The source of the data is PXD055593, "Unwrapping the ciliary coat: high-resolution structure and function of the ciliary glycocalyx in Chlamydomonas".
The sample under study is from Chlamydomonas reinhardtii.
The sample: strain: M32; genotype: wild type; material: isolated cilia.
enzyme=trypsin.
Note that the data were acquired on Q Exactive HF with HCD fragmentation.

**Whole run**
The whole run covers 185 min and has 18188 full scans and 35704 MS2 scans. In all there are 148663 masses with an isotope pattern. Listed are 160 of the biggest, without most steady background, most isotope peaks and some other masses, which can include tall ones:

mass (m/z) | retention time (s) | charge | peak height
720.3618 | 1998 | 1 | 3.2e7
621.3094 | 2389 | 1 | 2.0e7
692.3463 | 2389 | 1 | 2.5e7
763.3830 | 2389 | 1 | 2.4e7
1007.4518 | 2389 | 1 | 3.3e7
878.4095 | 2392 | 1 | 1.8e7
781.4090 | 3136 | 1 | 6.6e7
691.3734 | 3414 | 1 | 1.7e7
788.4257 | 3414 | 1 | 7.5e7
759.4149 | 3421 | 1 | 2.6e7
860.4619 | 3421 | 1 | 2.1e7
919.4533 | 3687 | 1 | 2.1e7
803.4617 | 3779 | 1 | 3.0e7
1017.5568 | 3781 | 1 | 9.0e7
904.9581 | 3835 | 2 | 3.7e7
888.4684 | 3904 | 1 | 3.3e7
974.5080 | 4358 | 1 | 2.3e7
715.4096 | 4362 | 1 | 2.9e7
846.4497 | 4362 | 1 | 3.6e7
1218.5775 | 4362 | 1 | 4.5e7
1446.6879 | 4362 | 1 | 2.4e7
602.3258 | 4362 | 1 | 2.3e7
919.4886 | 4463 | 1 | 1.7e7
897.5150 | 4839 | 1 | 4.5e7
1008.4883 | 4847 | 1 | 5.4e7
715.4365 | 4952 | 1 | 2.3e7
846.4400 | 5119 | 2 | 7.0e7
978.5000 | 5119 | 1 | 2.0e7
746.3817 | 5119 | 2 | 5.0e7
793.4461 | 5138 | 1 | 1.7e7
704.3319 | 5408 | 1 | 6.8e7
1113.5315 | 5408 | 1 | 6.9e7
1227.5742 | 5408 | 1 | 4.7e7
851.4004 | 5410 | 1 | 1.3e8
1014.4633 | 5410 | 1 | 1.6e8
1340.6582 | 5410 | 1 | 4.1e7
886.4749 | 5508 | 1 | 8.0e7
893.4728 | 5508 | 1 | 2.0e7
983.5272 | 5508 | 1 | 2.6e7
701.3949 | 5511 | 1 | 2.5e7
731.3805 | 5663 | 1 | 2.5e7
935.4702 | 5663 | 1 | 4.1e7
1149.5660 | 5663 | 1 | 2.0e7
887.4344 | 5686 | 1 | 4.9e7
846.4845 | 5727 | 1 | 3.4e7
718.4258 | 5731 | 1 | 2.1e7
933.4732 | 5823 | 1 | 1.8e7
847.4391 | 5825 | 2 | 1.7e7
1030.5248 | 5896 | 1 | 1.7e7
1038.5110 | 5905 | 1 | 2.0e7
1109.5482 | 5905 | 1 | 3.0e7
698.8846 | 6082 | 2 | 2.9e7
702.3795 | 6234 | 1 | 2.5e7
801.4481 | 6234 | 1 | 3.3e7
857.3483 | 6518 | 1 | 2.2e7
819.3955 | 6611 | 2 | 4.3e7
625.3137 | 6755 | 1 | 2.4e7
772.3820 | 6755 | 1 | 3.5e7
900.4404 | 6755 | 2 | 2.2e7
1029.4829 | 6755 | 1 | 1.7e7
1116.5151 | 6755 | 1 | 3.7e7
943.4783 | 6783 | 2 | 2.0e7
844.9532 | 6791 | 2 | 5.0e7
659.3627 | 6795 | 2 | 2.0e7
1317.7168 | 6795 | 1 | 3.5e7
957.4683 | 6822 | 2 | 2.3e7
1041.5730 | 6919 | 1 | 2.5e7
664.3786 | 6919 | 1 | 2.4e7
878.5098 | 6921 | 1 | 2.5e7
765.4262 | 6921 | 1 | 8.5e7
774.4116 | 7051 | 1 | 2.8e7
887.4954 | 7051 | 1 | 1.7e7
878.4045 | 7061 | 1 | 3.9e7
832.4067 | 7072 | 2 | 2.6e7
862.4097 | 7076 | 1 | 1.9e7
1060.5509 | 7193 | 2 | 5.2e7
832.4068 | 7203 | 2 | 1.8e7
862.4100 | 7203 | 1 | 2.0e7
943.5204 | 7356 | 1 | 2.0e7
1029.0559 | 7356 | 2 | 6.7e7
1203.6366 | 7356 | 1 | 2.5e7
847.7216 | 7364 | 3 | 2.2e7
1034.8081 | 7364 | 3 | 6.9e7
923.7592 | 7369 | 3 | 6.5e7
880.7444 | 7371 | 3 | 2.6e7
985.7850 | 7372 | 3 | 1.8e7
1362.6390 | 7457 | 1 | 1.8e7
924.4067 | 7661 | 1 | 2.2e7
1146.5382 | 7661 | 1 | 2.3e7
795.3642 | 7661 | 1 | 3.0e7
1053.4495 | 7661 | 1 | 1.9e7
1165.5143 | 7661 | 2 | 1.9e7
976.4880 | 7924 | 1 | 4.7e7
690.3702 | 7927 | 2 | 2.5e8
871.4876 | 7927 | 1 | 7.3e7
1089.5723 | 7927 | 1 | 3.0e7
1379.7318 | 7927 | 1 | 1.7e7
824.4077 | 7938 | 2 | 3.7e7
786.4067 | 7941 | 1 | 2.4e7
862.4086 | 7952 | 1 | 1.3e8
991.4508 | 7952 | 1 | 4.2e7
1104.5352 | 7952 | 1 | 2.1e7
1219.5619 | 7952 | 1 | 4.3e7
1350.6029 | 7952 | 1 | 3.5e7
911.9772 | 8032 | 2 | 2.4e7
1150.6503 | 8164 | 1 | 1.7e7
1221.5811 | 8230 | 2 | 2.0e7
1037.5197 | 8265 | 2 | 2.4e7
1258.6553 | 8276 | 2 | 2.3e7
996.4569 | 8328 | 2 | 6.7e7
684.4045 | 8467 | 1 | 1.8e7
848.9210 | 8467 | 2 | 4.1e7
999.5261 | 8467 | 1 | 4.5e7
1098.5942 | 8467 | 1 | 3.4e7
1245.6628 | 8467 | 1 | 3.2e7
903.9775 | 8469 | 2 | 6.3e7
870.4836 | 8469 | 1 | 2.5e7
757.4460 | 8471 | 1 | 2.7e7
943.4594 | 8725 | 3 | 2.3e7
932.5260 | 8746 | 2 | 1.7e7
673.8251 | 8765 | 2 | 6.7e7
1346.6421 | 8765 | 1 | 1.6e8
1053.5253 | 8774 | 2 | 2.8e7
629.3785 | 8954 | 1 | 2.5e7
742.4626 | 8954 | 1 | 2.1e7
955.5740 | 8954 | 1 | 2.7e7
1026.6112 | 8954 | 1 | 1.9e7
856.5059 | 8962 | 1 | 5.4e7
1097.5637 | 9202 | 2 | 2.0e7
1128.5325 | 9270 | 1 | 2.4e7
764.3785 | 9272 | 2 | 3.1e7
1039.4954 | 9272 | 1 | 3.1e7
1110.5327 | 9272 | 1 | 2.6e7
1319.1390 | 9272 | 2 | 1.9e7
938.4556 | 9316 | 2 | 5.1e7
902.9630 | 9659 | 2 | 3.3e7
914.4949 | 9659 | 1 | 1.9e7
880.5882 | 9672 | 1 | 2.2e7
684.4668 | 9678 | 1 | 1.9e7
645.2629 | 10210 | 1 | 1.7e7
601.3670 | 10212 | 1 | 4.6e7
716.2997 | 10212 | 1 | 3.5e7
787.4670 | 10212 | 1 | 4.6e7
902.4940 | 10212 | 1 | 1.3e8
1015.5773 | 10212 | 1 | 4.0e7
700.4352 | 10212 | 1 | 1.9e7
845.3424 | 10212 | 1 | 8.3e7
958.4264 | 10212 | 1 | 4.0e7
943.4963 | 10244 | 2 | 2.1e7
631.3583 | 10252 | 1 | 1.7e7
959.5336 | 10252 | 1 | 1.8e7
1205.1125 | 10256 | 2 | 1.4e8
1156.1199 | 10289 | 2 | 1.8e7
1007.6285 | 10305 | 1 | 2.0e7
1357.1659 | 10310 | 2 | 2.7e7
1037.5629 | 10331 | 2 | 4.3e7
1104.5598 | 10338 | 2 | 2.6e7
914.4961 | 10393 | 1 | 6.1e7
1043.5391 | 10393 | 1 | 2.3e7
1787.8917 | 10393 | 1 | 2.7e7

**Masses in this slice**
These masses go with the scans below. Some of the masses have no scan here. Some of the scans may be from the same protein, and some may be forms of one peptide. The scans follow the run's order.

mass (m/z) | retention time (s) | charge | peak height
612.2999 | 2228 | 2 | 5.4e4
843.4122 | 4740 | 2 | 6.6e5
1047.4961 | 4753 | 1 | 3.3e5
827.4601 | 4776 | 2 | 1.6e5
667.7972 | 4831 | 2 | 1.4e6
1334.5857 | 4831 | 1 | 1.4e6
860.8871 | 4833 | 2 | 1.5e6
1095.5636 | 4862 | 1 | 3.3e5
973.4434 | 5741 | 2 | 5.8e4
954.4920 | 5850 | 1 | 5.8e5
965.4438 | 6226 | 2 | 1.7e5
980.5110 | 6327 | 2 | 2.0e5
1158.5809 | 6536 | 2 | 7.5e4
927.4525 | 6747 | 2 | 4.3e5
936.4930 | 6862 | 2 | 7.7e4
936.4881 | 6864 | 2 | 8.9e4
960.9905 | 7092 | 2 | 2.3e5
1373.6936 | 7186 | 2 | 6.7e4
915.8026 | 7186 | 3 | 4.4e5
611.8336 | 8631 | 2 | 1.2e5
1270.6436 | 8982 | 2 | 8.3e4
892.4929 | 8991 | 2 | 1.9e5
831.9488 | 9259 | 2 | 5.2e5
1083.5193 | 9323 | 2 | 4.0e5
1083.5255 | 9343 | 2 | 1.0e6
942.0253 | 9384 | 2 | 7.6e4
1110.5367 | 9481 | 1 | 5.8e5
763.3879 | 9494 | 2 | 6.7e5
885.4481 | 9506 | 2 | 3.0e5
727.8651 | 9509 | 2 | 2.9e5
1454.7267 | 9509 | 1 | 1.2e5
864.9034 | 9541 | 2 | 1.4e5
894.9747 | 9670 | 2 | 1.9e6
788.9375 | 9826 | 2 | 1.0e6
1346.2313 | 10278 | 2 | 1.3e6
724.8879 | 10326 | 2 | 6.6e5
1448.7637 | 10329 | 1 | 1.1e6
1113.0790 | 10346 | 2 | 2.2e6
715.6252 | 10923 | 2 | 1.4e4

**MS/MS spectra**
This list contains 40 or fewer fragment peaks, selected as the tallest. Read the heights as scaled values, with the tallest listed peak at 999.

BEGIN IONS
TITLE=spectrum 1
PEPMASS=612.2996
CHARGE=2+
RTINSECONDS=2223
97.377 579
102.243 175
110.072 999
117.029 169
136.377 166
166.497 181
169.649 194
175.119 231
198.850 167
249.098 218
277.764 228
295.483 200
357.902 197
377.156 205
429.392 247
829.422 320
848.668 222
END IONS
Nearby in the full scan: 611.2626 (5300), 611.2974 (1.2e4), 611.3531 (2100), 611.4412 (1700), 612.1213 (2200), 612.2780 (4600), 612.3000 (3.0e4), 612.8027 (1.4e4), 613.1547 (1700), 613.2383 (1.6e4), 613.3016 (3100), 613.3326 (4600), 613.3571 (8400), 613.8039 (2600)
Annotated peaks: 175.119: y1+, 249.098: b2+, 377.156: b3+, 829.422: y8-H2O+, 110.072: Imm-H
First choice: [-17.0265]-QHQQQSGGSKR, high, 90%
Source protein: Uncharacterized protein (CHLRE_06g309650v5, A0A2K3DRR2)

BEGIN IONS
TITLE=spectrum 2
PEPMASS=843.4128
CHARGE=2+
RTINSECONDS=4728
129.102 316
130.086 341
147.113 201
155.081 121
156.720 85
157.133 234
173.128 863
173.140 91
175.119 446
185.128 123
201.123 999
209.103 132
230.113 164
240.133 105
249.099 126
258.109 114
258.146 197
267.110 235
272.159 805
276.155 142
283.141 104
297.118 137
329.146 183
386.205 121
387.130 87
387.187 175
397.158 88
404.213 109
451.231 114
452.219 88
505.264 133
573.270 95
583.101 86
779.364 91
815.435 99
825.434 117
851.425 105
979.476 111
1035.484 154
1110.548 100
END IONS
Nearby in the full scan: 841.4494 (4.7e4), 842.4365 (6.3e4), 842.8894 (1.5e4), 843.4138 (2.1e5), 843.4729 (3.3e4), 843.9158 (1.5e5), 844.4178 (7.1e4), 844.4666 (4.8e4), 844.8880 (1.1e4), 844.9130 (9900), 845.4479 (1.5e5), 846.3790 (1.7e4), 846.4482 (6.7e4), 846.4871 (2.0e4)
Annotated peaks: 147.113: y1+, 276.155: y2+, 404.213: y3+, 505.264: y4+, 1035.484: y9+, 201.123: b2+, 272.159: b3+, 851.425: b8+, 979.476: b9+, 129.102: y1-H2O+, 130.086: y1-NH3+, 258.146: y2-H2O+, 386.205: y3-H2O+, 387.187: y3-NH3+, 173.128: a2+, 157.133: int. LA-CO, 185.128: int. LA, 209.103: int. HA, 230.113: int. TQ, 249.099: int. EH-H2O, 258.109: int. EQ, 267.110: int. EH, 329.146: int. AEQ, 451.231: int. AIEH
First choice: SLAIEHAEQMATQEK, very high, 99%
Source protein: MIR domain-containing protein (CHLRE_16g665450v5, A0A2K3CTW4)

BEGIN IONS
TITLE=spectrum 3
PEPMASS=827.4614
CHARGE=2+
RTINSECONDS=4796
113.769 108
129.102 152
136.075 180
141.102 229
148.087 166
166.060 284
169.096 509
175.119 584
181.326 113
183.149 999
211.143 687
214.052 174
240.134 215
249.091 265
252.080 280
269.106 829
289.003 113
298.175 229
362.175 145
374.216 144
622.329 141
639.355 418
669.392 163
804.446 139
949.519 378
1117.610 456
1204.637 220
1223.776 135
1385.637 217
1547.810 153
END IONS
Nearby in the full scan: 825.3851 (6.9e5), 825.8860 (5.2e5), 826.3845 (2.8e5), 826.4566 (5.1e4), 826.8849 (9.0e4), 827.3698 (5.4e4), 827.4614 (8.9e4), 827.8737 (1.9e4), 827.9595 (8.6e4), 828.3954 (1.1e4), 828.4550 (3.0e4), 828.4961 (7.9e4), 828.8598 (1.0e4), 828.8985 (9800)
Annotated peaks: 175.119: y1+, 374.216: y4+, 639.355: y7+, 949.519: y11+, 1117.610: y13+, 1204.637: y14+, 169.096: b2+, 240.134: b3+, 622.329: y7-NH3+, 141.102: a2+, 298.175: int. PIS
First choice: APAPISPAPAAAPPAAGAR, high, 90%
Source protein: Uncharacterized protein (CHLRE_17g735350v5, A0A2K3CRC2)

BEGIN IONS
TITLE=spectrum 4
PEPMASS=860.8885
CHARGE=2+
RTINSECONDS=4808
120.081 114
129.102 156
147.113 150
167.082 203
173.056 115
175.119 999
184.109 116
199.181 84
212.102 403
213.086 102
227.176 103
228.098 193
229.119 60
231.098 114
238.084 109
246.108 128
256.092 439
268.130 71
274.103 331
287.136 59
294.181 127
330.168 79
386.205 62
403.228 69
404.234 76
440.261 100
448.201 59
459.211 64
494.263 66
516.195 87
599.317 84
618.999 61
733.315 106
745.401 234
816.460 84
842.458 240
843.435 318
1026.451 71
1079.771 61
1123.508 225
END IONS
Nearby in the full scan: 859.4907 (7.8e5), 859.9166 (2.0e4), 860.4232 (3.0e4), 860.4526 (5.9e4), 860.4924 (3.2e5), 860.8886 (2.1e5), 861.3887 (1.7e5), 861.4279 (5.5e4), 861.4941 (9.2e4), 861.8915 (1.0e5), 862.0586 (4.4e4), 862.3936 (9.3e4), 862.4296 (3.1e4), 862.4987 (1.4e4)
Annotated peaks: 147.113: y1+, 294.181: y2+, 494.263: y4+, 173.056: b2+, 274.103: b3+, 129.102: y1-H2O+, 256.092: b3-H2O+, 246.108: a3+, 516.195: int. PDSTD, 120.081: Imm-F
First choice: DGTLPNPDSTDNAEFK, high, 90%
Source protein: Adenosylhomocysteinase (CHLRE_03g204250v5, A8IXE0)

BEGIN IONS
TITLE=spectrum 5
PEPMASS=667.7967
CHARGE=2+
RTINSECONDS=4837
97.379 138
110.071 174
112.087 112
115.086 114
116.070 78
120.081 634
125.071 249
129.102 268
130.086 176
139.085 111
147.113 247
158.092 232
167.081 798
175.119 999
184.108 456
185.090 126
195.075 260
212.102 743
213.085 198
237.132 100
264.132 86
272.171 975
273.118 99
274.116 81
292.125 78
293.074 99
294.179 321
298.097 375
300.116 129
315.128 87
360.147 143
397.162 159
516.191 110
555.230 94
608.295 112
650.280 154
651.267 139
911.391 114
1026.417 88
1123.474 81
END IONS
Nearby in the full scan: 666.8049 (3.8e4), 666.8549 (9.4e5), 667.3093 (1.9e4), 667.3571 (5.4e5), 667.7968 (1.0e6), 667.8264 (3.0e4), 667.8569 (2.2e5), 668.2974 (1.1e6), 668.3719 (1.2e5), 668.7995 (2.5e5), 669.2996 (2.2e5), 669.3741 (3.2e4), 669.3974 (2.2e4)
Annotated peaks: 147.113: y1+, 294.179: y2+, 608.295: y5+, 911.391: y8+, 1026.417: y9+, 1123.474: y10+, 212.102: b2+, 129.102: y1-H2O+, 130.086: y1-NH3+, 195.075: b2-NH3+, 292.125: b3-NH3+, 184.108: a2+, 300.116: int. PDS, 315.128: int. NAE, 516.191: int. PDSTD, 120.081: Imm-F
First choice: PNPDSTDNAEFK, high, 90%
Source protein: Adenosylhomocysteinase (CHLRE_03g204250v5, A8IXE0)

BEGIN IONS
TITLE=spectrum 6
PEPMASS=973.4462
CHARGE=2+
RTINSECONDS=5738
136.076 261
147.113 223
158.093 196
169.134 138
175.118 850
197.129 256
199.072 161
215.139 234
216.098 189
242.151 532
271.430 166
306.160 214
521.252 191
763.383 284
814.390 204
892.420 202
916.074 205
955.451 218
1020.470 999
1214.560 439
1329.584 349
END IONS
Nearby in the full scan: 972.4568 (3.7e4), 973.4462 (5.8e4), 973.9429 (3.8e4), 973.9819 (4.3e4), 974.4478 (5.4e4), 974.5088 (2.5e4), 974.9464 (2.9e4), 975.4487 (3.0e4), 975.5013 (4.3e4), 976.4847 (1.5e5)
Annotated peaks: 175.118: y1+, 306.160: y2+, 521.252: y4+, 763.383: y6+, 892.420: y7+, 1020.470: y9+, 1214.560: y11+, 1329.584: y12+, 242.151: b3+, 158.093: y1-NH3+, 216.098: int. SQ
First choice: GALM[+15.9949]LDDGHGAEELSQMR, very high, 99%
Source protein: MIR domain-containing protein (CHLRE_16g665450v5, A0A2K3CTW4)

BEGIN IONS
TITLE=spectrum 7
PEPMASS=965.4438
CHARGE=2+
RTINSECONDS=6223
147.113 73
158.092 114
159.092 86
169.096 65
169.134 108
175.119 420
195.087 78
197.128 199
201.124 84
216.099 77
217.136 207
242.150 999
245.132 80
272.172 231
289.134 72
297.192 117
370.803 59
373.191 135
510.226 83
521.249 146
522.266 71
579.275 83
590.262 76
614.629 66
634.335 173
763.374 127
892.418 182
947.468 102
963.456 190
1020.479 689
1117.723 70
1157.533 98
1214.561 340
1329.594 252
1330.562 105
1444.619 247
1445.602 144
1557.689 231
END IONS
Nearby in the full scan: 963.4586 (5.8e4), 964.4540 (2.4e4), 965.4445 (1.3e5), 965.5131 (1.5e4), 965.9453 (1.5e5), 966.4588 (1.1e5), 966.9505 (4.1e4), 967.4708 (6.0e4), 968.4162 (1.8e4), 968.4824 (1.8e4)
Relative to scan 6, this peptide measures about 16.00 Da lighter. Shared peaks include that scan's b3+, y1+, y4+, y6+, y7+, y9+, y11+ and y12+.
Annotated peaks: 175.119: y1+, 521.249: y4+, 634.335: y5+, 763.374: y6+, 892.418: y7+, 963.456: y8+, 1020.479: y9+, 1157.533: y10+, 579.275: y10++, 1214.561: y11+, 1329.594: y12+, 1444.619: y13+, 1557.689: y14+, 242.150: b3+, 373.191: b4+, 158.092: y1-NH3+, 289.134: y2-NH3+, 195.087: int. GH, 201.124: int. LS, 216.099: int. SQ, 217.136: int. LM-CO, 245.132: int. LM
First choice: GALMLDDGHGAEELSQMR, very high, 99%
Source protein: MIR domain-containing protein (CHLRE_16g665450v5, A0A2K3CTW4)

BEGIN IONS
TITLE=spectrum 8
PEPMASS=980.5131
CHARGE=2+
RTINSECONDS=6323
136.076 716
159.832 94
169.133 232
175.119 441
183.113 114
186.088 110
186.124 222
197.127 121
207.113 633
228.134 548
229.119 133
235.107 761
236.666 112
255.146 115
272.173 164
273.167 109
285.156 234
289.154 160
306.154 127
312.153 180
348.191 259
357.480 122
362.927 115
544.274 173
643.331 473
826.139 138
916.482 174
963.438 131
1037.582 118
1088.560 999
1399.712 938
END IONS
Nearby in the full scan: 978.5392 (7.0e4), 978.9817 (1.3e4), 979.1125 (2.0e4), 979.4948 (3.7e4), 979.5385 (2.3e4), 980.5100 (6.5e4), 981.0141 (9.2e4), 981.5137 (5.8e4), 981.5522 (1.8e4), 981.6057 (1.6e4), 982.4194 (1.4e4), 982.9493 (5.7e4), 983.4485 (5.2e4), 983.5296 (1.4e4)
Annotated peaks: 175.119: y1+, 643.331: y5+, 1088.560: y9+, 1399.712: y12+, 235.107: b2+, 348.191: b3+, 544.274: b5-NH3+, 207.113: a2+, 169.133: int. VP-CO, 197.127: int. VP, 228.134: int. IN, 306.154: int. PAH, 312.153: int. PVD, 136.076: Imm-Y
First choice: AYINVPVDGPYKPAHYR, high, 90%
Source protein: Adenosylhomocysteinase (CHLRE_03g204250v5, A8IXE0)

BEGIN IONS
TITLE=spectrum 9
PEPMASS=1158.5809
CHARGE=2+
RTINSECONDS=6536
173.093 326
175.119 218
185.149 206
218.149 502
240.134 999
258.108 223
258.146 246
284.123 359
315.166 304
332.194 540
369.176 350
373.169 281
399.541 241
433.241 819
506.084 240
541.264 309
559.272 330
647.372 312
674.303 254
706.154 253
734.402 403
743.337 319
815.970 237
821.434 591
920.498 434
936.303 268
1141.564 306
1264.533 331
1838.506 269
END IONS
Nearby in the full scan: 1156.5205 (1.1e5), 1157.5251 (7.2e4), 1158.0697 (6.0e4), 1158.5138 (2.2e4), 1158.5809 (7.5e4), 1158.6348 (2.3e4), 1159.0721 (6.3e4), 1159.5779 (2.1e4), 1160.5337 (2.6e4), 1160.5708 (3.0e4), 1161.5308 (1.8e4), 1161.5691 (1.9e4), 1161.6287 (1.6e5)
Annotated peaks: 218.149: y2+, 332.194: y3+, 433.241: y4+, 647.372: y6+, 734.402: y7+, 821.434: y8+, 920.498: y9+, 173.093: b2+, 559.272: b5+, 674.303: b6+, 315.166: y3-NH3+, 284.123: b3-H2O+, 541.264: b5-H2O+, 1264.533: b12-H2O+, 240.134: int. EK-H2O, 258.108: int. GAE, 258.146: int. EK, 373.169: int. KED
First choice: ATEKEDYTGAESIVSSTLTNAK via the M+1 peak, high, 90%
Source protein: MIR domain-containing protein (CHLRE_16g665450v5, A0A2K3CTW4)

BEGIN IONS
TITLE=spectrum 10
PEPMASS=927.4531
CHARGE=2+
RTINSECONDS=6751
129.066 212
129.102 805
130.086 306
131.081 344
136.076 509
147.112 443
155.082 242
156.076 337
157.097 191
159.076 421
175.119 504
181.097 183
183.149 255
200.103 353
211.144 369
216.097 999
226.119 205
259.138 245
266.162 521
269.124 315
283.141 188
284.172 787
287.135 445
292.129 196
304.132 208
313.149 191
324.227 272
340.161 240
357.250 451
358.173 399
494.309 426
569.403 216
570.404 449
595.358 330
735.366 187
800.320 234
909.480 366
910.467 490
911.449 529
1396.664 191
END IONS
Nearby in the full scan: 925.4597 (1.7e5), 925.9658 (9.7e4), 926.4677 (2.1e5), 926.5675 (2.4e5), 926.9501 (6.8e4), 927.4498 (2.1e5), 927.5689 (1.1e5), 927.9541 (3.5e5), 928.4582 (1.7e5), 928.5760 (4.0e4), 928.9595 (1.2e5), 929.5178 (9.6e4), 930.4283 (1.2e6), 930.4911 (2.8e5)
Annotated peaks: 147.112: y1+, 284.172: y2+, 494.309: y4+, 595.358: y5+, 159.076: b2+, 216.097: b3+, 287.135: b4+, 358.173: b5+, 129.102: y1-H2O+, 130.086: y1-NH3+, 266.162: y2-H2O+, 269.124: b4-H2O+, 340.161: b5-H2O+, 131.081: a2+, 259.138: a4+, 200.103: int. AGA
First choice: SAGAATGAQDKEGDTPLHK, high, 90%
Source protein: Uncharacterized protein (CHLRE_17g735350v5, A0A2K3CRC2)

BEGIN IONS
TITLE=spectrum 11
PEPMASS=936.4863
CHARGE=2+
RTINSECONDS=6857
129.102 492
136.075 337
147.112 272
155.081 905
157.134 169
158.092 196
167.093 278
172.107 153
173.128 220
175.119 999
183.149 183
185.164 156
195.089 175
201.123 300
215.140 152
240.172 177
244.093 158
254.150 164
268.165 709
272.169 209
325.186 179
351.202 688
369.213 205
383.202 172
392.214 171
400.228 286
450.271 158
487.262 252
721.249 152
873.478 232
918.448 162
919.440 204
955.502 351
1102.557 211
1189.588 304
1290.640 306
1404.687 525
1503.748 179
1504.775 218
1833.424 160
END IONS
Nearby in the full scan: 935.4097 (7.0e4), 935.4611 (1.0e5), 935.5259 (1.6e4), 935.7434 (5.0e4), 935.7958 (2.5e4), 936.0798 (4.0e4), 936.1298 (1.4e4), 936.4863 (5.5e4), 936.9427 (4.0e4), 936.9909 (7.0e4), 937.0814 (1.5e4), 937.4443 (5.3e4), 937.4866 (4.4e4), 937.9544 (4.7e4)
Annotated peaks: 175.119: y1+, 400.228: y3+, 487.262: y4+, 955.502: y10+, 1102.557: y11+, 1189.588: y12+, 1290.640: y13+, 1404.687: y14+, 1503.748: y15+, 155.081: b2+, 268.165: b3+, 369.213: b4+, 158.092: y1-NH3+, 383.202: y3-NH3+, 351.202: b4-H2O+, 450.271: b5-H2O+, 240.172: a3+, 173.128: int. TV-CO, 201.123: int. TV, 215.140: int. LT
First choice: PGLTVNTSFGGSGPLSPQR, very high, 99%
Source protein: Uncharacterized protein (CHLRE_03g169750v5, A8IEU5)

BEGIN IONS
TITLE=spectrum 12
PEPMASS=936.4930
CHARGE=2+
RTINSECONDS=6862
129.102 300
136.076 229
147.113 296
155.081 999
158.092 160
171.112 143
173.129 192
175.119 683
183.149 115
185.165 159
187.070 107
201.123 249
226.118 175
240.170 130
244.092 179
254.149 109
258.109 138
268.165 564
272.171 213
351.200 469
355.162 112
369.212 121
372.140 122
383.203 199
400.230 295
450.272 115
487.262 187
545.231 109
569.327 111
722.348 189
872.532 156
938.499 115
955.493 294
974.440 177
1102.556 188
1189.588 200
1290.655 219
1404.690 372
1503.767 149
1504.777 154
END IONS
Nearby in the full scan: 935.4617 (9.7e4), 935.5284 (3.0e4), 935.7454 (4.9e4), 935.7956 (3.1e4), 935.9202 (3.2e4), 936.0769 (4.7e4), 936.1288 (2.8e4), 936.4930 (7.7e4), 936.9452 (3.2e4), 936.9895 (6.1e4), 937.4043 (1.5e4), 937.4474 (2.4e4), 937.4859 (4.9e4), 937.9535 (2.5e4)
The same precursor as scan 11 and at about the same time. The peaks in common include scan 11's y3+, y4+, y10+, y11+, y12+, y13+, y14+ and y15+.
Annotated peaks: 175.119: y1+, 400.230: y3+, 487.262: y4+, 955.493: y10+, 1102.556: y11+, 1189.588: y12+, 1290.655: y13+, 1404.690: y14+, 1503.767: y15+, 155.081: b2+, 268.165: b3+, 369.212: b4+, 158.092: y1-NH3+, 383.203: y3-NH3+, 351.200: b4-H2O+, 450.272: b5-H2O+, 240.170: a3+, 171.112: int. GL, 173.129: int. TV-CO, 201.123: int. TV, 226.118: int. PQ, 1504.777: y15+ isotope
First choice: PGLTVNTSFGGSGPLSPQR, very high, 99%
Source protein: Uncharacterized protein (CHLRE_03g169750v5, A8IEU5)

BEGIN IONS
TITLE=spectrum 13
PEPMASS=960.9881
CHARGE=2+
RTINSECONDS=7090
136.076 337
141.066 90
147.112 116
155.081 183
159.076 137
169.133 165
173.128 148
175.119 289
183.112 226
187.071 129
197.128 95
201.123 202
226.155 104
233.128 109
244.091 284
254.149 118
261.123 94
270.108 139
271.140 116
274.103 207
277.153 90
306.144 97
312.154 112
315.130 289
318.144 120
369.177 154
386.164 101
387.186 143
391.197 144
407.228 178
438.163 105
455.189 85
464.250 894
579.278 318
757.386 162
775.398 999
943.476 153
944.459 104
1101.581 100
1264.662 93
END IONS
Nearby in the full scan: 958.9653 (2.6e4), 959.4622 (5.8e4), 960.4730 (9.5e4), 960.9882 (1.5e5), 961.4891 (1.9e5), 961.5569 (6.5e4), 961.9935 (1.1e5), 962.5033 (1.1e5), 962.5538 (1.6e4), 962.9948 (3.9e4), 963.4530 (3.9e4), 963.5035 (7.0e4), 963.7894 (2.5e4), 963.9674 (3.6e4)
Annotated peaks: 147.112: y1+, 407.228: y3+, 464.250: y4+, 579.278: y5+, 775.398: y7+, 1264.662: y11+, 201.123: b2+, 387.186: b4+, 757.386: y7-H2O+, 183.112: b2-H2O+, 254.149: b3-H2O+, 369.177: b4-H2O+, 173.128: a2+, 141.066: int. SA-H2O, 155.081: int. GP, 159.076: int. SA, 169.133: int. VP-CO, 187.071: int. AD, 197.128: int. VP, 233.128: int. PY-CO, 244.091: int. DQ, 261.123: int. PY, 270.108: int. DGP, 271.140: int. QAA, 274.103: int. SAD, 277.153: int. YI, 306.144: int. AAY, 312.154: int. PVD, 315.130: int. ADQ, 318.144: int. GPY, 386.164: int. ADQA, 391.197: int. YIN, 136.076: Imm-Y
First choice: LSADQAAYINVPVDGPYK, very high, 99%
Source protein: Adenosylhomocysteinase (CHLRE_03g204250v5, A8IXE0)

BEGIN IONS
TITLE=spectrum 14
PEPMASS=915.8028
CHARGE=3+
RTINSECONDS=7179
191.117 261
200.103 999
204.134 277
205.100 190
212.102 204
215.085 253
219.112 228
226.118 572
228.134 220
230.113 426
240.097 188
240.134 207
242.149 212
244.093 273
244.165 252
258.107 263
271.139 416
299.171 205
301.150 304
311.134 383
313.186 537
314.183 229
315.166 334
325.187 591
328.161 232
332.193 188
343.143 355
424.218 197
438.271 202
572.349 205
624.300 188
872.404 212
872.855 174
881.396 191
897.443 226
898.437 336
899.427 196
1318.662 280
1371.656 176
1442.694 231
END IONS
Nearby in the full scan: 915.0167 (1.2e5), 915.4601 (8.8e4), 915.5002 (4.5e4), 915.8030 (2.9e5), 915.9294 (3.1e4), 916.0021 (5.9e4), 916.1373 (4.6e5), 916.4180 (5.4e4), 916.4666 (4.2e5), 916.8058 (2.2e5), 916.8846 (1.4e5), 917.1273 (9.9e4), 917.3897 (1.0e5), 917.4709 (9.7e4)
Annotated peaks: 204.134: y2+, 332.193: y3+, 624.300: y5+, 881.396: y7+, 1318.662: y11+, 314.183: y3-H2O+, 315.166: y3-NH3+, 215.085: b2-H2O+, 343.143: b3-H2O+, 205.100: a2+
First choice: MTQAQLAQAINEKPQVIQEYEQGK, low, 60%
Source protein: Uncharacterized protein (CHLRE_02g108450v5, A8I3Q0), if the peptide is right

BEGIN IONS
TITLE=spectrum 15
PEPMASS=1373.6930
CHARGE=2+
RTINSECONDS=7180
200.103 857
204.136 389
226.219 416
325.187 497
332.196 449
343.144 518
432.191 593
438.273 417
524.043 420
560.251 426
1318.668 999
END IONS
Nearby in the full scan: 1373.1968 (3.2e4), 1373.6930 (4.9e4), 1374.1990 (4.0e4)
Annotated peaks: 204.136: y2+, 332.196: y3+, 1318.668: y11+, 432.191: b4+, 560.251: b5+, 343.144: b3-H2O+, 200.103: int. QA, 325.187: int. PQV, 438.273: int. PQVI
First choice: MTQAQLAQAIN[+0.9840]EKPQVIQEYEQGK, very low, 35%; alternatively MTQAQLAQAINEKPQVIQEYEQGK via the M+1 peak, very low, 10%; alternatively MTQAQLAQ[+0.9840]AINEKPQVIQEYEQGK, very low, 10%
The extra dalton could be deamidation or an isotope peak.
Source protein: Uncharacterized protein (CHLRE_02g108450v5, A8I3Q0), if the peptide is right

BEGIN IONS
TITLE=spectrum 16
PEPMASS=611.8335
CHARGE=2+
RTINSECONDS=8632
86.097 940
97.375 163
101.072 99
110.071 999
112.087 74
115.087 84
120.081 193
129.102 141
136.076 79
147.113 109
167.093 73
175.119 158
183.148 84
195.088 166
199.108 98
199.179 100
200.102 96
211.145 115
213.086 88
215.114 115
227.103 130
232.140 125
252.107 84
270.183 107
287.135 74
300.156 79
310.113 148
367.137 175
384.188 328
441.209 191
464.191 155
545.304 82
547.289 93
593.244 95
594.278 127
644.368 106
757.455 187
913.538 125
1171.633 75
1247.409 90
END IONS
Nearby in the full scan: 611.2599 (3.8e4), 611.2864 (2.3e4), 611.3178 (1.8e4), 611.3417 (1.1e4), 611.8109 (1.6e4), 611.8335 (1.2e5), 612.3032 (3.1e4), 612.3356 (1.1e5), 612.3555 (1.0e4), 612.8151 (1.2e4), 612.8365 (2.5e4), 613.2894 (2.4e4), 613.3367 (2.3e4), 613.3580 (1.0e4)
Annotated peaks: 175.119: y1+, 232.140: y2+, 545.304: y5+, 644.368: y6+, 757.455: y7+, 913.538: y9+, 310.113: b3+, 367.137: b4+, 215.114: y2-NH3+, 167.093: int. GH-CO, 195.088: int. GH, 252.107: int. GHG, 86.097: Imm-L/I, 110.071: Imm-H, 112.087: Imm-R-NH3
First choice: DGHGVIVLAEGR, very high, 99%
Source protein: Adenosylhomocysteinase (CHLRE_03g204250v5, A8IXE0)

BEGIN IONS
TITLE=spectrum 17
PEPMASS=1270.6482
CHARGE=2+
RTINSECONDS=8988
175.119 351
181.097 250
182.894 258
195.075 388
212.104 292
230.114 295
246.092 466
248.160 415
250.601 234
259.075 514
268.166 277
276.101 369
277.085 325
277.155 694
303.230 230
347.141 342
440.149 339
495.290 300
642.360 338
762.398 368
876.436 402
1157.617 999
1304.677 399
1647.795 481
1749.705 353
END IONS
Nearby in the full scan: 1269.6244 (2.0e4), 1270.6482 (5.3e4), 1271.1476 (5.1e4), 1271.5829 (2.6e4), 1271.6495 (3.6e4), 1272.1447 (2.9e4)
Annotated peaks: 248.160: y2+, 762.398: y7+, 876.436: y8+, 1157.617: y11+, 1304.677: y12+, 277.155: b2+, 1647.795: b15-NH3+, 347.141: int. M[+15.9949]QA, 440.149: int. YEM[+15.9949], 495.290: int. PAINV
First choice: LYEM[+15.9949]QANGSLLFPAINVNDSVTK, high, 90%
Source protein: Adenosylhomocysteinase (CHLRE_03g204250v5, A8IXE0)

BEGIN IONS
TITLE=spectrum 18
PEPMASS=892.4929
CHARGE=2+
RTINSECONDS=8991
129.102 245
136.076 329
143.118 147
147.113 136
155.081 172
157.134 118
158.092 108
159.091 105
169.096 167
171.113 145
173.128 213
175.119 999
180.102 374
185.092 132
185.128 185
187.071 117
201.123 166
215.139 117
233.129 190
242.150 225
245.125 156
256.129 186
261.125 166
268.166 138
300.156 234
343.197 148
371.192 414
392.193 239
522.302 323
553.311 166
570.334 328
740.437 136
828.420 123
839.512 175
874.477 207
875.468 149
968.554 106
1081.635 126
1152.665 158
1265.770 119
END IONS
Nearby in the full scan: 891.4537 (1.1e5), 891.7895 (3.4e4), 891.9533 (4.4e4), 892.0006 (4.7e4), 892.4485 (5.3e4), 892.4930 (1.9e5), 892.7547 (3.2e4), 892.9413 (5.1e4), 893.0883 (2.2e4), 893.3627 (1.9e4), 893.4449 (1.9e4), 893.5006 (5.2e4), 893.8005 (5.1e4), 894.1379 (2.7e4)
Annotated peaks: 175.119: y1+, 570.334: y5+, 740.437: y7+, 839.512: y8+, 968.554: y9+, 1081.635: y10+, 1152.665: y11+, 1265.770: y12+, 261.125: b2+, 158.092: y1-NH3+, 553.311: y5-NH3+, 233.129: a2+, 242.150: int. GAL, 268.166: int. AVP, 300.156: int. EVA, 371.192: int. EGAL
First choice: LM[+15.9949]EGALALEVAVPGLQR via the M+1 peak, very high, 99%
Source protein: MIR domain-containing protein (CHLRE_16g665450v5, A0A2K3CTW4)

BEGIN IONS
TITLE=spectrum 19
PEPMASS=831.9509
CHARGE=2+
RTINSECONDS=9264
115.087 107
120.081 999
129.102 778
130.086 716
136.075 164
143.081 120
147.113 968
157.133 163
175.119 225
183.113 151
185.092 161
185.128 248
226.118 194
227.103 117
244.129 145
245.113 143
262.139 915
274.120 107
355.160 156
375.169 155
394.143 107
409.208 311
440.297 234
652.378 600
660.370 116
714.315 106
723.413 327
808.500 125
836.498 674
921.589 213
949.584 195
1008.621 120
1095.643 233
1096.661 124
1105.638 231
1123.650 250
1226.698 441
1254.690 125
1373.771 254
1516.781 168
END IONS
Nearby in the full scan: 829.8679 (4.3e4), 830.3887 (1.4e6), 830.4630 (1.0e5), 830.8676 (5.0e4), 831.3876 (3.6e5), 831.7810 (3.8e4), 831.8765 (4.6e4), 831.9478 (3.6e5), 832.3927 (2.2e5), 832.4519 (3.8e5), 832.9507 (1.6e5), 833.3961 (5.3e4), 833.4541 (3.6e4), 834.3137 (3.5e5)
Annotated peaks: 147.113: y1+, 262.139: y2+, 409.208: y3+, 714.315: y6+, 185.128: b2+, 440.297: b4+, 652.378: b6+, 723.413: b7+, 836.498: b8+, 949.584: b9+, 1123.650: b11+, 1254.690: b12+, 1516.781: b14+, 129.102: y1-H2O+, 130.086: y1-NH3+, 244.129: y2-H2O+, 245.113: y2-NH3+, 1105.638: b11-H2O+, 157.133: a2+, 808.500: a8+, 921.589: a9+, 1226.698: a12+, 394.143: int. MFD, 120.081: Imm-F
First choice: LAVRPDALLSSMFDK, very high, 99%
Source protein: MIR domain-containing protein (CHLRE_16g665450v5, A0A2K3CTW4)

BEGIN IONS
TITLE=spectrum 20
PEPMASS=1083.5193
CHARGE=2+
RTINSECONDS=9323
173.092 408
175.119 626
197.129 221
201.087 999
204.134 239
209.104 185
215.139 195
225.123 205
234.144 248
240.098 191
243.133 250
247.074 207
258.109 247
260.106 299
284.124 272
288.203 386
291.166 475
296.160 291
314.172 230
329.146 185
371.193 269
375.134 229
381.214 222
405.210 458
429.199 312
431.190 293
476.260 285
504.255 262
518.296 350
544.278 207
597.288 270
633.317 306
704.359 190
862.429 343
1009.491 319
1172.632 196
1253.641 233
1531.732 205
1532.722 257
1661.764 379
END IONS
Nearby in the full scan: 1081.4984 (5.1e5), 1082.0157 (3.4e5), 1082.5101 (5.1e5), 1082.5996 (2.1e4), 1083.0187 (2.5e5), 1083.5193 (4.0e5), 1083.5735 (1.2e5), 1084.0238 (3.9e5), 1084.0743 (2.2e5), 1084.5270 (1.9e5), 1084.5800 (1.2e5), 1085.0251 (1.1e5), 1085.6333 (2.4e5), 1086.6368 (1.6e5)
Annotated peaks: 204.134: y2+, 291.166: y3+, 405.210: y4+, 518.296: y5+, 633.317: y6+, 704.359: y7+, 862.429: y9+, 1009.491: y10+, 201.087: b2+, 314.172: b3+, 429.199: b4+, 296.160: b3-H2O+, 173.092: a2+, 215.139: int. EL-CO, 225.123: int. EL-H2O, 240.098: int. EQ-H2O, 243.133: int. EL, 247.074: int. DM, 258.109: int. EQ, 260.106: int. MQ, 371.193: int. QLE, 375.134: int. DMQ
First choice: AELDMQLEQVFGTADLNSGK, very high, 99%
Source protein: Outer dynein arm-docking complex protein DC3 (ODA14, Q7Y0H2)

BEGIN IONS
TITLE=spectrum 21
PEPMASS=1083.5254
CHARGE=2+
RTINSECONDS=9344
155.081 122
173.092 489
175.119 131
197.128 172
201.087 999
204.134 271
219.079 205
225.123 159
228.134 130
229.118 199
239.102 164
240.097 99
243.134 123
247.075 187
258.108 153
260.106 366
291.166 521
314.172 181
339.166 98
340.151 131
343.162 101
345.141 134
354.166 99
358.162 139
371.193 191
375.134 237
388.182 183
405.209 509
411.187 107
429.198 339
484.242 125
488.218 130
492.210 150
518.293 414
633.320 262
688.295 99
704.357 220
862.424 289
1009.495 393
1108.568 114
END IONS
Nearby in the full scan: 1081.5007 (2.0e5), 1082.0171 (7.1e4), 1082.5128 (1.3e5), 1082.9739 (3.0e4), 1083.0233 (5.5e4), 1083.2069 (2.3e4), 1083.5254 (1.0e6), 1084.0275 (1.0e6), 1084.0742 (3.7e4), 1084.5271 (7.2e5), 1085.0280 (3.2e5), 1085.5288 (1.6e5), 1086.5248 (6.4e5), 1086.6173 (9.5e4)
Same precursor as scan 20 and at about the same time. Shared peaks include scan 20's y2+, y3+, y4+, y5+, y6+, y7+, y9+ and y10+.
Annotated peaks: 204.134: y2+, 291.166: y3+, 405.209: y4+, 518.293: y5+, 633.320: y6+, 704.357: y7+, 862.424: y9+, 1009.495: y10+, 1108.568: y11+, 201.087: b2+, 314.172: b3+, 429.198: b4+, 688.295: b6+, 388.182: y4-NH3+, 411.187: b4-H2O+, 173.092: a2+, 219.079: int. DM-CO, 225.123: int. EL-H2O, 228.134: int. QV, 229.118: int. LD, 240.097: int. EQ-H2O, 243.134: int. EL, 247.075: int. DM, 258.108: int. EQ, 260.106: int. MQ, 340.151: int. ELD-H2O, 343.162: int. DLN, 345.141: int. GTAD, 358.162: int. ELD, 371.193: int. QLE, 375.134: int. DMQ, 488.218: int. LDMQ
First choice: AELDMQLEQVFGTADLNSGK, very high, 99%
Source protein: Outer dynein arm-docking complex protein DC3 (ODA14, Q7Y0H2)

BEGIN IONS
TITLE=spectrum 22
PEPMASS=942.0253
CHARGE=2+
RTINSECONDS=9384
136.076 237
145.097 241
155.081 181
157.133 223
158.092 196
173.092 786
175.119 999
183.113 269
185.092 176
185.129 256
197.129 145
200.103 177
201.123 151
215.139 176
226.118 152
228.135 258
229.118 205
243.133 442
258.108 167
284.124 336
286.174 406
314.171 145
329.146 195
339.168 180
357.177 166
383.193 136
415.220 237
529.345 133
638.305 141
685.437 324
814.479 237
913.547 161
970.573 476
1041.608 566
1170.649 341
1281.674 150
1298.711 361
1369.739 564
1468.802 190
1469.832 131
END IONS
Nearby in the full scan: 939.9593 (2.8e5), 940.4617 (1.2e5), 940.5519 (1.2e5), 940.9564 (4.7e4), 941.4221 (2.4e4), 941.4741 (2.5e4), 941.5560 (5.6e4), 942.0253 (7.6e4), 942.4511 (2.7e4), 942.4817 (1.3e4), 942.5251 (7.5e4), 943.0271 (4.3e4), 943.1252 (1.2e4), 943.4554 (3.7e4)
Annotated peaks: 175.119: y1+, 529.345: y5+, 685.437: y7+, 814.479: y8+, 913.547: y9+, 970.573: y10+, 1041.608: y11+, 1170.649: y12+, 1298.711: y13+, 1369.739: y14+, 1468.802: y15+, 173.092: b2+, 286.174: b3+, 415.220: b4+, 158.092: y1-NH3+, 1281.674: y13-NH3+, 155.081: b2-H2O+, 145.097: a2+, 157.133: int. AL-CO, 185.129: int. AL, 200.103: int. AQ, 201.123: int. EV-CO, 215.139: int. LE-CO, 228.135: int. AGV, 229.118: int. EV, 243.133: int. LE, 258.108: int. QE, 314.171: int. ALE, 329.146: int. AQE, 357.177: int. EAGV
First choice: TALEVAQEAGVEGVVAALR, very high, 99%
Source protein: Uncharacterized protein (CHLRE_17g735350v5, A0A2K3CRC2)

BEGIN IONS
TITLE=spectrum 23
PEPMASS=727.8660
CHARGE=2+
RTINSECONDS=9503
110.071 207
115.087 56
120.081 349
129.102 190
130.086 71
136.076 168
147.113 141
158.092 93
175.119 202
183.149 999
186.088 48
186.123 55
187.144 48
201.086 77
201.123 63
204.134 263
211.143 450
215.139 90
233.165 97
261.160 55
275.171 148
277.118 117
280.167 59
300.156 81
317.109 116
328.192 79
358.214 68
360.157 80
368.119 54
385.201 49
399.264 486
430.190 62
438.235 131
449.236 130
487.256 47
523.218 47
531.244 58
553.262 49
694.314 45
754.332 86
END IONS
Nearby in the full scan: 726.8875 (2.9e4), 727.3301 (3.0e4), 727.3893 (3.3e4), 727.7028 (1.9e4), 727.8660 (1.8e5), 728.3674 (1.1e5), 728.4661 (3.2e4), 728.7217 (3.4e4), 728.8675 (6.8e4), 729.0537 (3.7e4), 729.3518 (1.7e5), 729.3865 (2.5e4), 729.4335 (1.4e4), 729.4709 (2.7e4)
Annotated peaks: 147.113: y1+, 204.134: y2+, 275.171: y3+, 438.235: y4+, 553.262: y5+, 754.332: y7+, 211.143: b2+, 358.214: b3+, 487.256: b4+, 129.102: y1-H2O+, 130.086: y1-NH3+, 186.123: y2-H2O+, 183.149: a2+, 187.144: int. TL-CO, 201.123: int. LS, 215.139: int. TL, 233.165: int. LF-CO, 261.160: int. LF, 277.118: int. FE, 317.109: int. SND, 430.190: int. LSND, 120.081: Imm-F, 136.076: Imm-Y
First choice: PLFETLSNDYAGK, very high, 99%
Source protein: Thioredoxin H-type (TRXH, P80028)

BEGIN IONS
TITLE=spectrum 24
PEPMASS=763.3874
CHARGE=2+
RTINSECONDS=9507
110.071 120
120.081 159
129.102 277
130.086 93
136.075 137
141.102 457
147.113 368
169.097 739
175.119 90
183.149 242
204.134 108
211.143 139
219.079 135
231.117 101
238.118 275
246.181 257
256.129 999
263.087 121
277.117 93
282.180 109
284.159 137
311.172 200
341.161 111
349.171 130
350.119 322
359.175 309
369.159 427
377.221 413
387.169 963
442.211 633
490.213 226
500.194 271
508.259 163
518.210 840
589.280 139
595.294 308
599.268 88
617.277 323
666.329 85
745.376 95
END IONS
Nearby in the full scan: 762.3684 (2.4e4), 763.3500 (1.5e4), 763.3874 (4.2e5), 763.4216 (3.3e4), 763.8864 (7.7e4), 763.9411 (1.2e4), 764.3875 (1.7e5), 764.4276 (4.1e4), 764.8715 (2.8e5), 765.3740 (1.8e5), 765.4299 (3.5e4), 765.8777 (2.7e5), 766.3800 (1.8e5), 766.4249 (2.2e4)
Annotated peaks: nothing assigned
First choice: unknown

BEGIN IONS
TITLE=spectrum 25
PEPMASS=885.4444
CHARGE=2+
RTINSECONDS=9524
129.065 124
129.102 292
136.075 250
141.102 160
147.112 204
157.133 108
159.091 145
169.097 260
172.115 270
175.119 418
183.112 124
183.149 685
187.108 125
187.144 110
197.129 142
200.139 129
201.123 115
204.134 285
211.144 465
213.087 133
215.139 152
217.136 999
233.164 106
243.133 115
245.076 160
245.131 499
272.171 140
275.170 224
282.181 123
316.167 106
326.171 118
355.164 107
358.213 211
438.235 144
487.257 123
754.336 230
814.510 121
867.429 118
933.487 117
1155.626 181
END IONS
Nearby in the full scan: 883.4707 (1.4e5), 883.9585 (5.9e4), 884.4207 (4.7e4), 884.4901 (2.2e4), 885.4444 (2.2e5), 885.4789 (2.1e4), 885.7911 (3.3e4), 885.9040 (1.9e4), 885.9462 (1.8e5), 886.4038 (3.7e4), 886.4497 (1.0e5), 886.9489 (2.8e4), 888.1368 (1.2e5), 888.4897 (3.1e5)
Relative to scan 23, the neutral mass is about 315.16 Da heavier. Recurring here: scan 23's y1+, y2+, y3+, y4+ and y7+.
Annotated peaks: 147.112: y1+, 204.134: y2+, 275.170: y3+, 438.235: y4+, 754.336: y7+, 867.429: y8+, 245.131: b2+, 316.167: b3+, 129.102: y1-H2O+, 187.108: y2-NH3+, 217.136: a2+, 282.181: int. IAP, 358.213: int. PLF, 487.257: int. PLFE, 136.075: Imm-Y
First choice: MIAPLFETLSNDYAGK, very high, 99%
Source protein: Thioredoxin H-type (TRXH, P80028)

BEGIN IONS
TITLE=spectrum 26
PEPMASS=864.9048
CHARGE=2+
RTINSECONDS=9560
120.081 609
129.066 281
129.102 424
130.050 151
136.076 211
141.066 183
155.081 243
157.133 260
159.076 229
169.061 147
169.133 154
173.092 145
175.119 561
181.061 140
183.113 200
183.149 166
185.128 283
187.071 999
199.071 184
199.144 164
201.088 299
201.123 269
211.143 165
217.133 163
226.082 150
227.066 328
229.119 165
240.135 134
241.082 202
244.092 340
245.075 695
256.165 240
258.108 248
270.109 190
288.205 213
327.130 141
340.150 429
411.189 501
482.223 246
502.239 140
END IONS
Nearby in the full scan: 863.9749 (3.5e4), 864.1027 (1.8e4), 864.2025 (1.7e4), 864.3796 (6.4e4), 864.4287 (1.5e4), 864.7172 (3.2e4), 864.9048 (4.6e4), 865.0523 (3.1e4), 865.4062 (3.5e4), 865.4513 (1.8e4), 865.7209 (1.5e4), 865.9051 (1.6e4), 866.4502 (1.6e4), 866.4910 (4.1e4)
Annotated peaks: nothing assigned
First choice: no peptide assigned

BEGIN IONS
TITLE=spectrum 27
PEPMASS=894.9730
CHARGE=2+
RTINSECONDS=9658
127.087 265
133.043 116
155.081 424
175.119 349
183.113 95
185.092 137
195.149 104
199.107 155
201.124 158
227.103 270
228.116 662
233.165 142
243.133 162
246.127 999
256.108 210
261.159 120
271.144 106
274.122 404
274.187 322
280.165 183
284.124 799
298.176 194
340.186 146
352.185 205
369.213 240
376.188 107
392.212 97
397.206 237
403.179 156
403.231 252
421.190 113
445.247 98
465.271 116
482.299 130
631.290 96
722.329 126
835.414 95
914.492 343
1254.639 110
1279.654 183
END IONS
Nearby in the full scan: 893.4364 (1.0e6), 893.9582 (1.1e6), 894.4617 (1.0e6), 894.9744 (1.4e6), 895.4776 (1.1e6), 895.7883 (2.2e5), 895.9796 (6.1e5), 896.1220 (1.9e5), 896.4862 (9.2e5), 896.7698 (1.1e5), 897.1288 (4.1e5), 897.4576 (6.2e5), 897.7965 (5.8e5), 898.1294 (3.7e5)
Annotated peaks: 392.212: y4+, 722.329: y7+, 835.414: y8+, 1279.654: y12+, 155.081: b2+, 284.124: b3+, 397.206: b4+, 127.087: a2+, 369.213: a4+, 280.165: int. LPS-H2O, 298.176: int. LPS, 340.186: int. PEL, 445.247: int. PSIF
First choice: GPELLPSIFLNDTTSGK, high, 90%
Source protein: Uncharacterized protein (CHLRE_01g017650v5, A0A2K3E5X9)

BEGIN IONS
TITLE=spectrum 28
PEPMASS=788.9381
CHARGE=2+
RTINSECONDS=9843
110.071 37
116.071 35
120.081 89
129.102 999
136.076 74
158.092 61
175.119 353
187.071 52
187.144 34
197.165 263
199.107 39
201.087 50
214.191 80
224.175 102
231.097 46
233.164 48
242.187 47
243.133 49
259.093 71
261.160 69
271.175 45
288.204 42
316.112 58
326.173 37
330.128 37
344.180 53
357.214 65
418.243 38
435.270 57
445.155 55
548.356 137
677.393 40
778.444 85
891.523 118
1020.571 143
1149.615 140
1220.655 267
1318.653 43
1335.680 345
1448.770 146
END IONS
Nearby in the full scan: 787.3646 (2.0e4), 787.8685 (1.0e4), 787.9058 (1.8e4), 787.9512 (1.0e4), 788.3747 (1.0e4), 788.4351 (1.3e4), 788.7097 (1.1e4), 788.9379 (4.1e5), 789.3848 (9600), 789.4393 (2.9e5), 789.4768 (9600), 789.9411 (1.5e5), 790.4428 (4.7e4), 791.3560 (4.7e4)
Annotated peaks: 175.119: y1+, 288.204: y2+, 435.270: y3+, 548.356: y4+, 677.393: y5+, 778.444: y6+, 891.523: y7+, 1020.571: y8+, 1149.615: y9+, 1220.655: y10+, 1335.680: y11+, 1448.770: y12+, 242.187: b2+, 357.214: b3+, 158.092: y1-NH3+, 271.175: y2-NH3+, 418.243: y3-NH3+, 1318.653: y11-NH3+, 224.175: b2-H2O+, 214.191: a2+, 187.071: int. DA, 201.087: int. AE, 231.097: int. TE, 233.164: int. LF-CO, 243.133: int. EL, 259.093: int. EE, 261.160: int. LF, 316.112: int. DAE, 326.173: int. ELT-H2O, 330.128: int. AEE, 344.180: int. ELT, 445.155: int. DAEE, 120.081: Imm-F
First choice: KIDAEELTELFLR, very high, 99%
Source protein: Outer dynein arm-docking complex protein DC3 (ODA14, Q7Y0H2)

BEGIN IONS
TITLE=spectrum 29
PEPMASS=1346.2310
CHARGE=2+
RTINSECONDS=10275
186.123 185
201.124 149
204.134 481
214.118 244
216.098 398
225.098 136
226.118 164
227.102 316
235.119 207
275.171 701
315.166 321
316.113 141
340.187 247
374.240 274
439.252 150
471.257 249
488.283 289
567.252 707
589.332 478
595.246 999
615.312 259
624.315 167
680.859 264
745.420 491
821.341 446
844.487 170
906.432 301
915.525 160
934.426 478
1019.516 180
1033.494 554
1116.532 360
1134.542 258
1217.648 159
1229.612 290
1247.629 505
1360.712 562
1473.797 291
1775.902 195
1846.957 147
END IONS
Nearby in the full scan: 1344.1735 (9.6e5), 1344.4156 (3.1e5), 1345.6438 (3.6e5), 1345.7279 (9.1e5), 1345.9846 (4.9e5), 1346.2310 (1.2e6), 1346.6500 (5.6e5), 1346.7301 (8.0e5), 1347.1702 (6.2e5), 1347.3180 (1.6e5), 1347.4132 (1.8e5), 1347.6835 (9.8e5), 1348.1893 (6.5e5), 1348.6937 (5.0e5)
Annotated peaks: 204.134: y2+, 275.171: y3+, 374.240: y4+, 488.283: y5+, 589.332: y6+, 745.420: y8+, 844.487: y9+, 915.525: y10+, 1217.648: y14+, 214.118: b3+, 595.246: b6+, 821.341: b8+, 934.426: b9+, 1033.494: b10+, 1134.542: b11+, 1247.629: b12+, 1360.712: b13+, 1473.797: b14+, 1775.902: b18+, 1846.957: b19+, 471.257: y5-NH3+, 1116.532: b11-H2O+, 1229.612: b12-H2O+, 186.123: a3+, 567.252: a6+, 906.432: a9+, 201.124: int. VT, 216.098: int. TN, 227.102: int. PE, 235.119: int. HP, 315.166: int. VTN, 316.113: int. AED, 340.187: int. PEI, 439.252: int. PEIV
First choice: AAAEDHPEIVTLLLSSGAAVGVTNVAGK via the M+1 peak, very high, 99%
Source protein: Uncharacterized protein (CHLRE_17g735350v5, A0A2K3CRC2)

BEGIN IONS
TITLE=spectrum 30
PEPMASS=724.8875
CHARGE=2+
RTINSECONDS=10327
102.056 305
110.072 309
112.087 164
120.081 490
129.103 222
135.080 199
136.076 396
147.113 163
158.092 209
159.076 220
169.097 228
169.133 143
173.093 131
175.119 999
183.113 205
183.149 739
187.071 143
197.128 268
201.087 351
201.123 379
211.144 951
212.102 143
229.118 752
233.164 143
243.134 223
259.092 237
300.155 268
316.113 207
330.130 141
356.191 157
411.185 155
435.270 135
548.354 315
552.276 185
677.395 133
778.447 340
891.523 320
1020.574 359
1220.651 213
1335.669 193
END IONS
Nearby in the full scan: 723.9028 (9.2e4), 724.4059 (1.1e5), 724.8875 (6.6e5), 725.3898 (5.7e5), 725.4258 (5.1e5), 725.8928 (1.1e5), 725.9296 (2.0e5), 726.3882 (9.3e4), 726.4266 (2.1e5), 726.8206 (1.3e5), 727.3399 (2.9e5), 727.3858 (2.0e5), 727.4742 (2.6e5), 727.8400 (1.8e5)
Relative to scan 28, this peptide measures about 128.10 Da lighter. Shared peaks include scan 28's y3+, y4+, y5+, y6+, y7+, y8+, y10+ and y11+. Moved by the same mass: scan 28's b3+ to 229.118 (b2+ here).
Annotated peaks: 175.119: y1+, 435.270: y3+, 548.354: y4+, 677.395: y5+, 778.447: y6+, 891.523: y7+, 1020.574: y8+, 1220.651: y10+, 1335.669: y11+, 229.118: b2+, 300.155: b3+, 158.092: y1-NH3+, 411.185: b4-H2O+, 201.123: a2+, 159.076: int. DA-CO, 173.093: int. AE-CO, 187.071: int. DA, 201.087: int. AE, 243.134: int. EL, 259.092: int. EE, 316.113: int. DAE, 330.130: int. AEE, 102.056: Imm-E, 112.087: Imm-R-NH3, 120.081: Imm-F
First choice: IDAEELTELFLR, very high, 99%
Source protein: Outer dynein arm-docking complex protein DC3 (ODA14, Q7Y0H2)

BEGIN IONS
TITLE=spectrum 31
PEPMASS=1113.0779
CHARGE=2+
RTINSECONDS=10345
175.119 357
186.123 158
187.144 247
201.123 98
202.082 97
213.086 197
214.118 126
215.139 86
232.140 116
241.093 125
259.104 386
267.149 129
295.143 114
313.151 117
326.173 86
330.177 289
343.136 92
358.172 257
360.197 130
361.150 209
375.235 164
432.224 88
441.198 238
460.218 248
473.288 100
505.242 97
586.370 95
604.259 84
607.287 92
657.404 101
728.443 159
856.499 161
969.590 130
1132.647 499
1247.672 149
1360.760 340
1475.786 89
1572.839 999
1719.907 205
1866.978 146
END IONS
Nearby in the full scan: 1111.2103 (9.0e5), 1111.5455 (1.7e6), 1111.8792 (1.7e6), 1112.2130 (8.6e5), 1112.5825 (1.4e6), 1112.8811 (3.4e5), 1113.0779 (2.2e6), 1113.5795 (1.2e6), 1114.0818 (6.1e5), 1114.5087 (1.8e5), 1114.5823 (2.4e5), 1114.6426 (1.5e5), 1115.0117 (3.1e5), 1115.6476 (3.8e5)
Annotated peaks: 175.119: y1+, 232.140: y2+, 360.197: y3+, 473.288: y4+, 586.370: y5+, 657.404: y6+, 728.443: y7+, 856.499: y8+, 969.590: y9+, 1132.647: y10+, 1247.672: y11+, 1360.760: y12+, 1475.786: y13+, 1572.839: y14+, 1719.907: y15+, 1866.978: y16+, 259.104: b3+, 358.172: b4+, 505.242: b5+, 241.093: b3-H2O+, 330.177: a4+, 186.123: int. NV-CO, 202.082: int. SN, 213.086: int. PD, 214.118: int. NV, 267.149: int. FF-CO, 295.143: int. FF, 326.173: int. PDL, 441.198: int. PDLD, 604.259: int. PDLDY
First choice: GSNVFFPDLDYLQAALLQGR via the M+1 peak, very high, 99%
Source protein: Uncharacterized protein (CHLRE_01g017650v5, A0A2K3E5X9)

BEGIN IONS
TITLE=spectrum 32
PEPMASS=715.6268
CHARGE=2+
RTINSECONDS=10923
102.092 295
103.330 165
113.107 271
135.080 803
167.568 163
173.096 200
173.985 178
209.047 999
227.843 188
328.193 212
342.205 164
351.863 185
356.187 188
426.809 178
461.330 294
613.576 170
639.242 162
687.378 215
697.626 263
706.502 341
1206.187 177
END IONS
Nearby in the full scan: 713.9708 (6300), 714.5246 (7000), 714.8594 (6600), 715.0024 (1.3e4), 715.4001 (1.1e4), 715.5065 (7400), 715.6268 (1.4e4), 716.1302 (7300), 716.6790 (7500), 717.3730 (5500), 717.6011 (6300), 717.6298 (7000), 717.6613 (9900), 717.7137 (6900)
Annotated peaks: nothing assigned
First choice: unassigned

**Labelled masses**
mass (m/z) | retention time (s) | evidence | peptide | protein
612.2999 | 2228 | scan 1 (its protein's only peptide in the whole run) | [-17.0265]-QHQQQSGGSKR | Uncharacterized protein (A0A2K3DRR2) (rests on one peptide)
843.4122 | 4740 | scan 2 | SLAIEHAEQMATQEK | MIR domain-containing protein (A0A2K3CTW4)
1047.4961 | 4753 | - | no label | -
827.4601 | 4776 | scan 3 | APAPISPAPAAAPPAAGAR | Uncharacterized protein (A0A2K3CRC2)
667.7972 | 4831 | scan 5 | PNPDSTDNAEFK | Adenosylhomocysteinase (A8IXE0)
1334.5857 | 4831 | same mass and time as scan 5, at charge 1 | PNPDSTDNAEFK | Adenosylhomocysteinase (A8IXE0)
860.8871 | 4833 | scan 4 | DGTLPNPDSTDNAEFK | Adenosylhomocysteinase (A8IXE0)
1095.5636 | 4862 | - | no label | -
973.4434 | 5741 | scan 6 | GALM[+15.9949]LDDGHGAEELSQMR | MIR domain-containing protein (A0A2K3CTW4)
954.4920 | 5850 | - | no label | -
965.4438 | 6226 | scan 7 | GALMLDDGHGAEELSQMR | MIR domain-containing protein (A0A2K3CTW4)
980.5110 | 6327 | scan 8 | AYINVPVDGPYKPAHYR | Adenosylhomocysteinase (A8IXE0)
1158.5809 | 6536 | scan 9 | ATEKEDYTGAESIVSSTLTNAK via the M+1 peak | MIR domain-containing protein (A0A2K3CTW4)
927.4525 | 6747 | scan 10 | SAGAATGAQDKEGDTPLHK | Uncharacterized protein (A0A2K3CRC2)
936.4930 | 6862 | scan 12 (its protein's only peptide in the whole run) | PGLTVNTSFGGSGPLSPQR | Uncharacterized protein (A8IEU5) (rests on one peptide)
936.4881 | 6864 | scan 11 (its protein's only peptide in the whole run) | PGLTVNTSFGGSGPLSPQR | Uncharacterized protein (A8IEU5) (rests on one peptide)
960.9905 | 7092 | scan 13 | LSADQAAYINVPVDGPYK | Adenosylhomocysteinase (A8IXE0)
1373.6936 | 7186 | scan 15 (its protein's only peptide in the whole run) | MTQAQLAQAIN[+0.9840]EKPQVIQEYEQGK (only a guess) | Uncharacterized protein (A8I3Q0), if the peptide is right (rests on one peptide)
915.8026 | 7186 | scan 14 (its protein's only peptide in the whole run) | MTQAQLAQAINEKPQVIQEYEQGK (uncertain) | Uncharacterized protein (A8I3Q0), if the peptide is right (rests on one peptide)
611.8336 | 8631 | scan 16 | DGHGVIVLAEGR | Adenosylhomocysteinase (A8IXE0)
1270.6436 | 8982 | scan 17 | LYEM[+15.9949]QANGSLLFPAINVNDSVTK | Adenosylhomocysteinase (A8IXE0)
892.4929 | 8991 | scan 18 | LM[+15.9949]EGALALEVAVPGLQR via the M+1 peak | MIR domain-containing protein (A0A2K3CTW4)
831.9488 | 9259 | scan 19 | LAVRPDALLSSMFDK | MIR domain-containing protein (A0A2K3CTW4)
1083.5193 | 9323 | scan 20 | AELDMQLEQVFGTADLNSGK | ODA14
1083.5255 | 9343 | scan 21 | AELDMQLEQVFGTADLNSGK | ODA14
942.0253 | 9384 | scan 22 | TALEVAQEAGVEGVVAALR | Uncharacterized protein (A0A2K3CRC2)
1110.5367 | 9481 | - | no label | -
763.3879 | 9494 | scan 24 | no label | -
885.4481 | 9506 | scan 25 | MIAPLFETLSNDYAGK | TRXH
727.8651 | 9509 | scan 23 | PLFETLSNDYAGK | TRXH
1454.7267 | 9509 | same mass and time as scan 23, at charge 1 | PLFETLSNDYAGK | TRXH
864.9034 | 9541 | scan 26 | no label | -
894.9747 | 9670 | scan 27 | GPELLPSIFLNDTTSGK | Uncharacterized protein (A0A2K3E5X9)
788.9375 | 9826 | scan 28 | KIDAEELTELFLR | ODA14
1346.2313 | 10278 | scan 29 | AAAEDHPEIVTLLLSSGAAVGVTNVAGK via the M+1 peak | Uncharacterized protein (A0A2K3CRC2)
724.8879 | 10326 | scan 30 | IDAEELTELFLR | ODA14
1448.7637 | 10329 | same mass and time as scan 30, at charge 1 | IDAEELTELFLR | ODA14
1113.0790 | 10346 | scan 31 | GSNVFFPDLDYLQAALLQGR via the M+1 peak | Uncharacterized protein (A0A2K3E5X9)
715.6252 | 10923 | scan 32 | no label | -

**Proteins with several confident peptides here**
- Scans 2, 6, 7, 9, 18 and 19: 5 peptides of MIR domain-containing protein (CHLRE_16g665450v5, A0A2K3CTW4). These scans cover residues 1802-1816, 2019-2036, 2188-2204, 3144-3165 and 3179-3193 of its 3210 residues.
- Scans 3, 10, 22 and 29: 4 peptides of Uncharacterized protein (CHLRE_17g735350v5, A0A2K3CRC2). These scans cover residues 53-71 and 303-368 of its 371 residues.
- Scans 4, 5, 8, 13, 16 and 17: 6 peptides of Adenosylhomocysteinase (CHLRE_03g204250v5, A8IXE0). These scans cover residues 159-174, 212-234, 381-392 and 460-482 of its 483 residues.
- Scans 20, 21, 28 and 30: 3 peptides of Outer dynein arm-docking complex protein DC3 (ODA14, Q7Y0H2). These scans cover residues 33-45 and 127-146 of its 184 residues.
- Scans 23 and 25: 2 peptides of Thioredoxin H-type (TRXH, P80028). These scans cover residues 42-57 of its 113 residues.
- Scans 27 and 31: 2 peptides of Uncharacterized protein (CHLRE_01g017650v5, A0A2K3E5X9). These scans cover residues 83-102 and 244-260 of its 274 residues.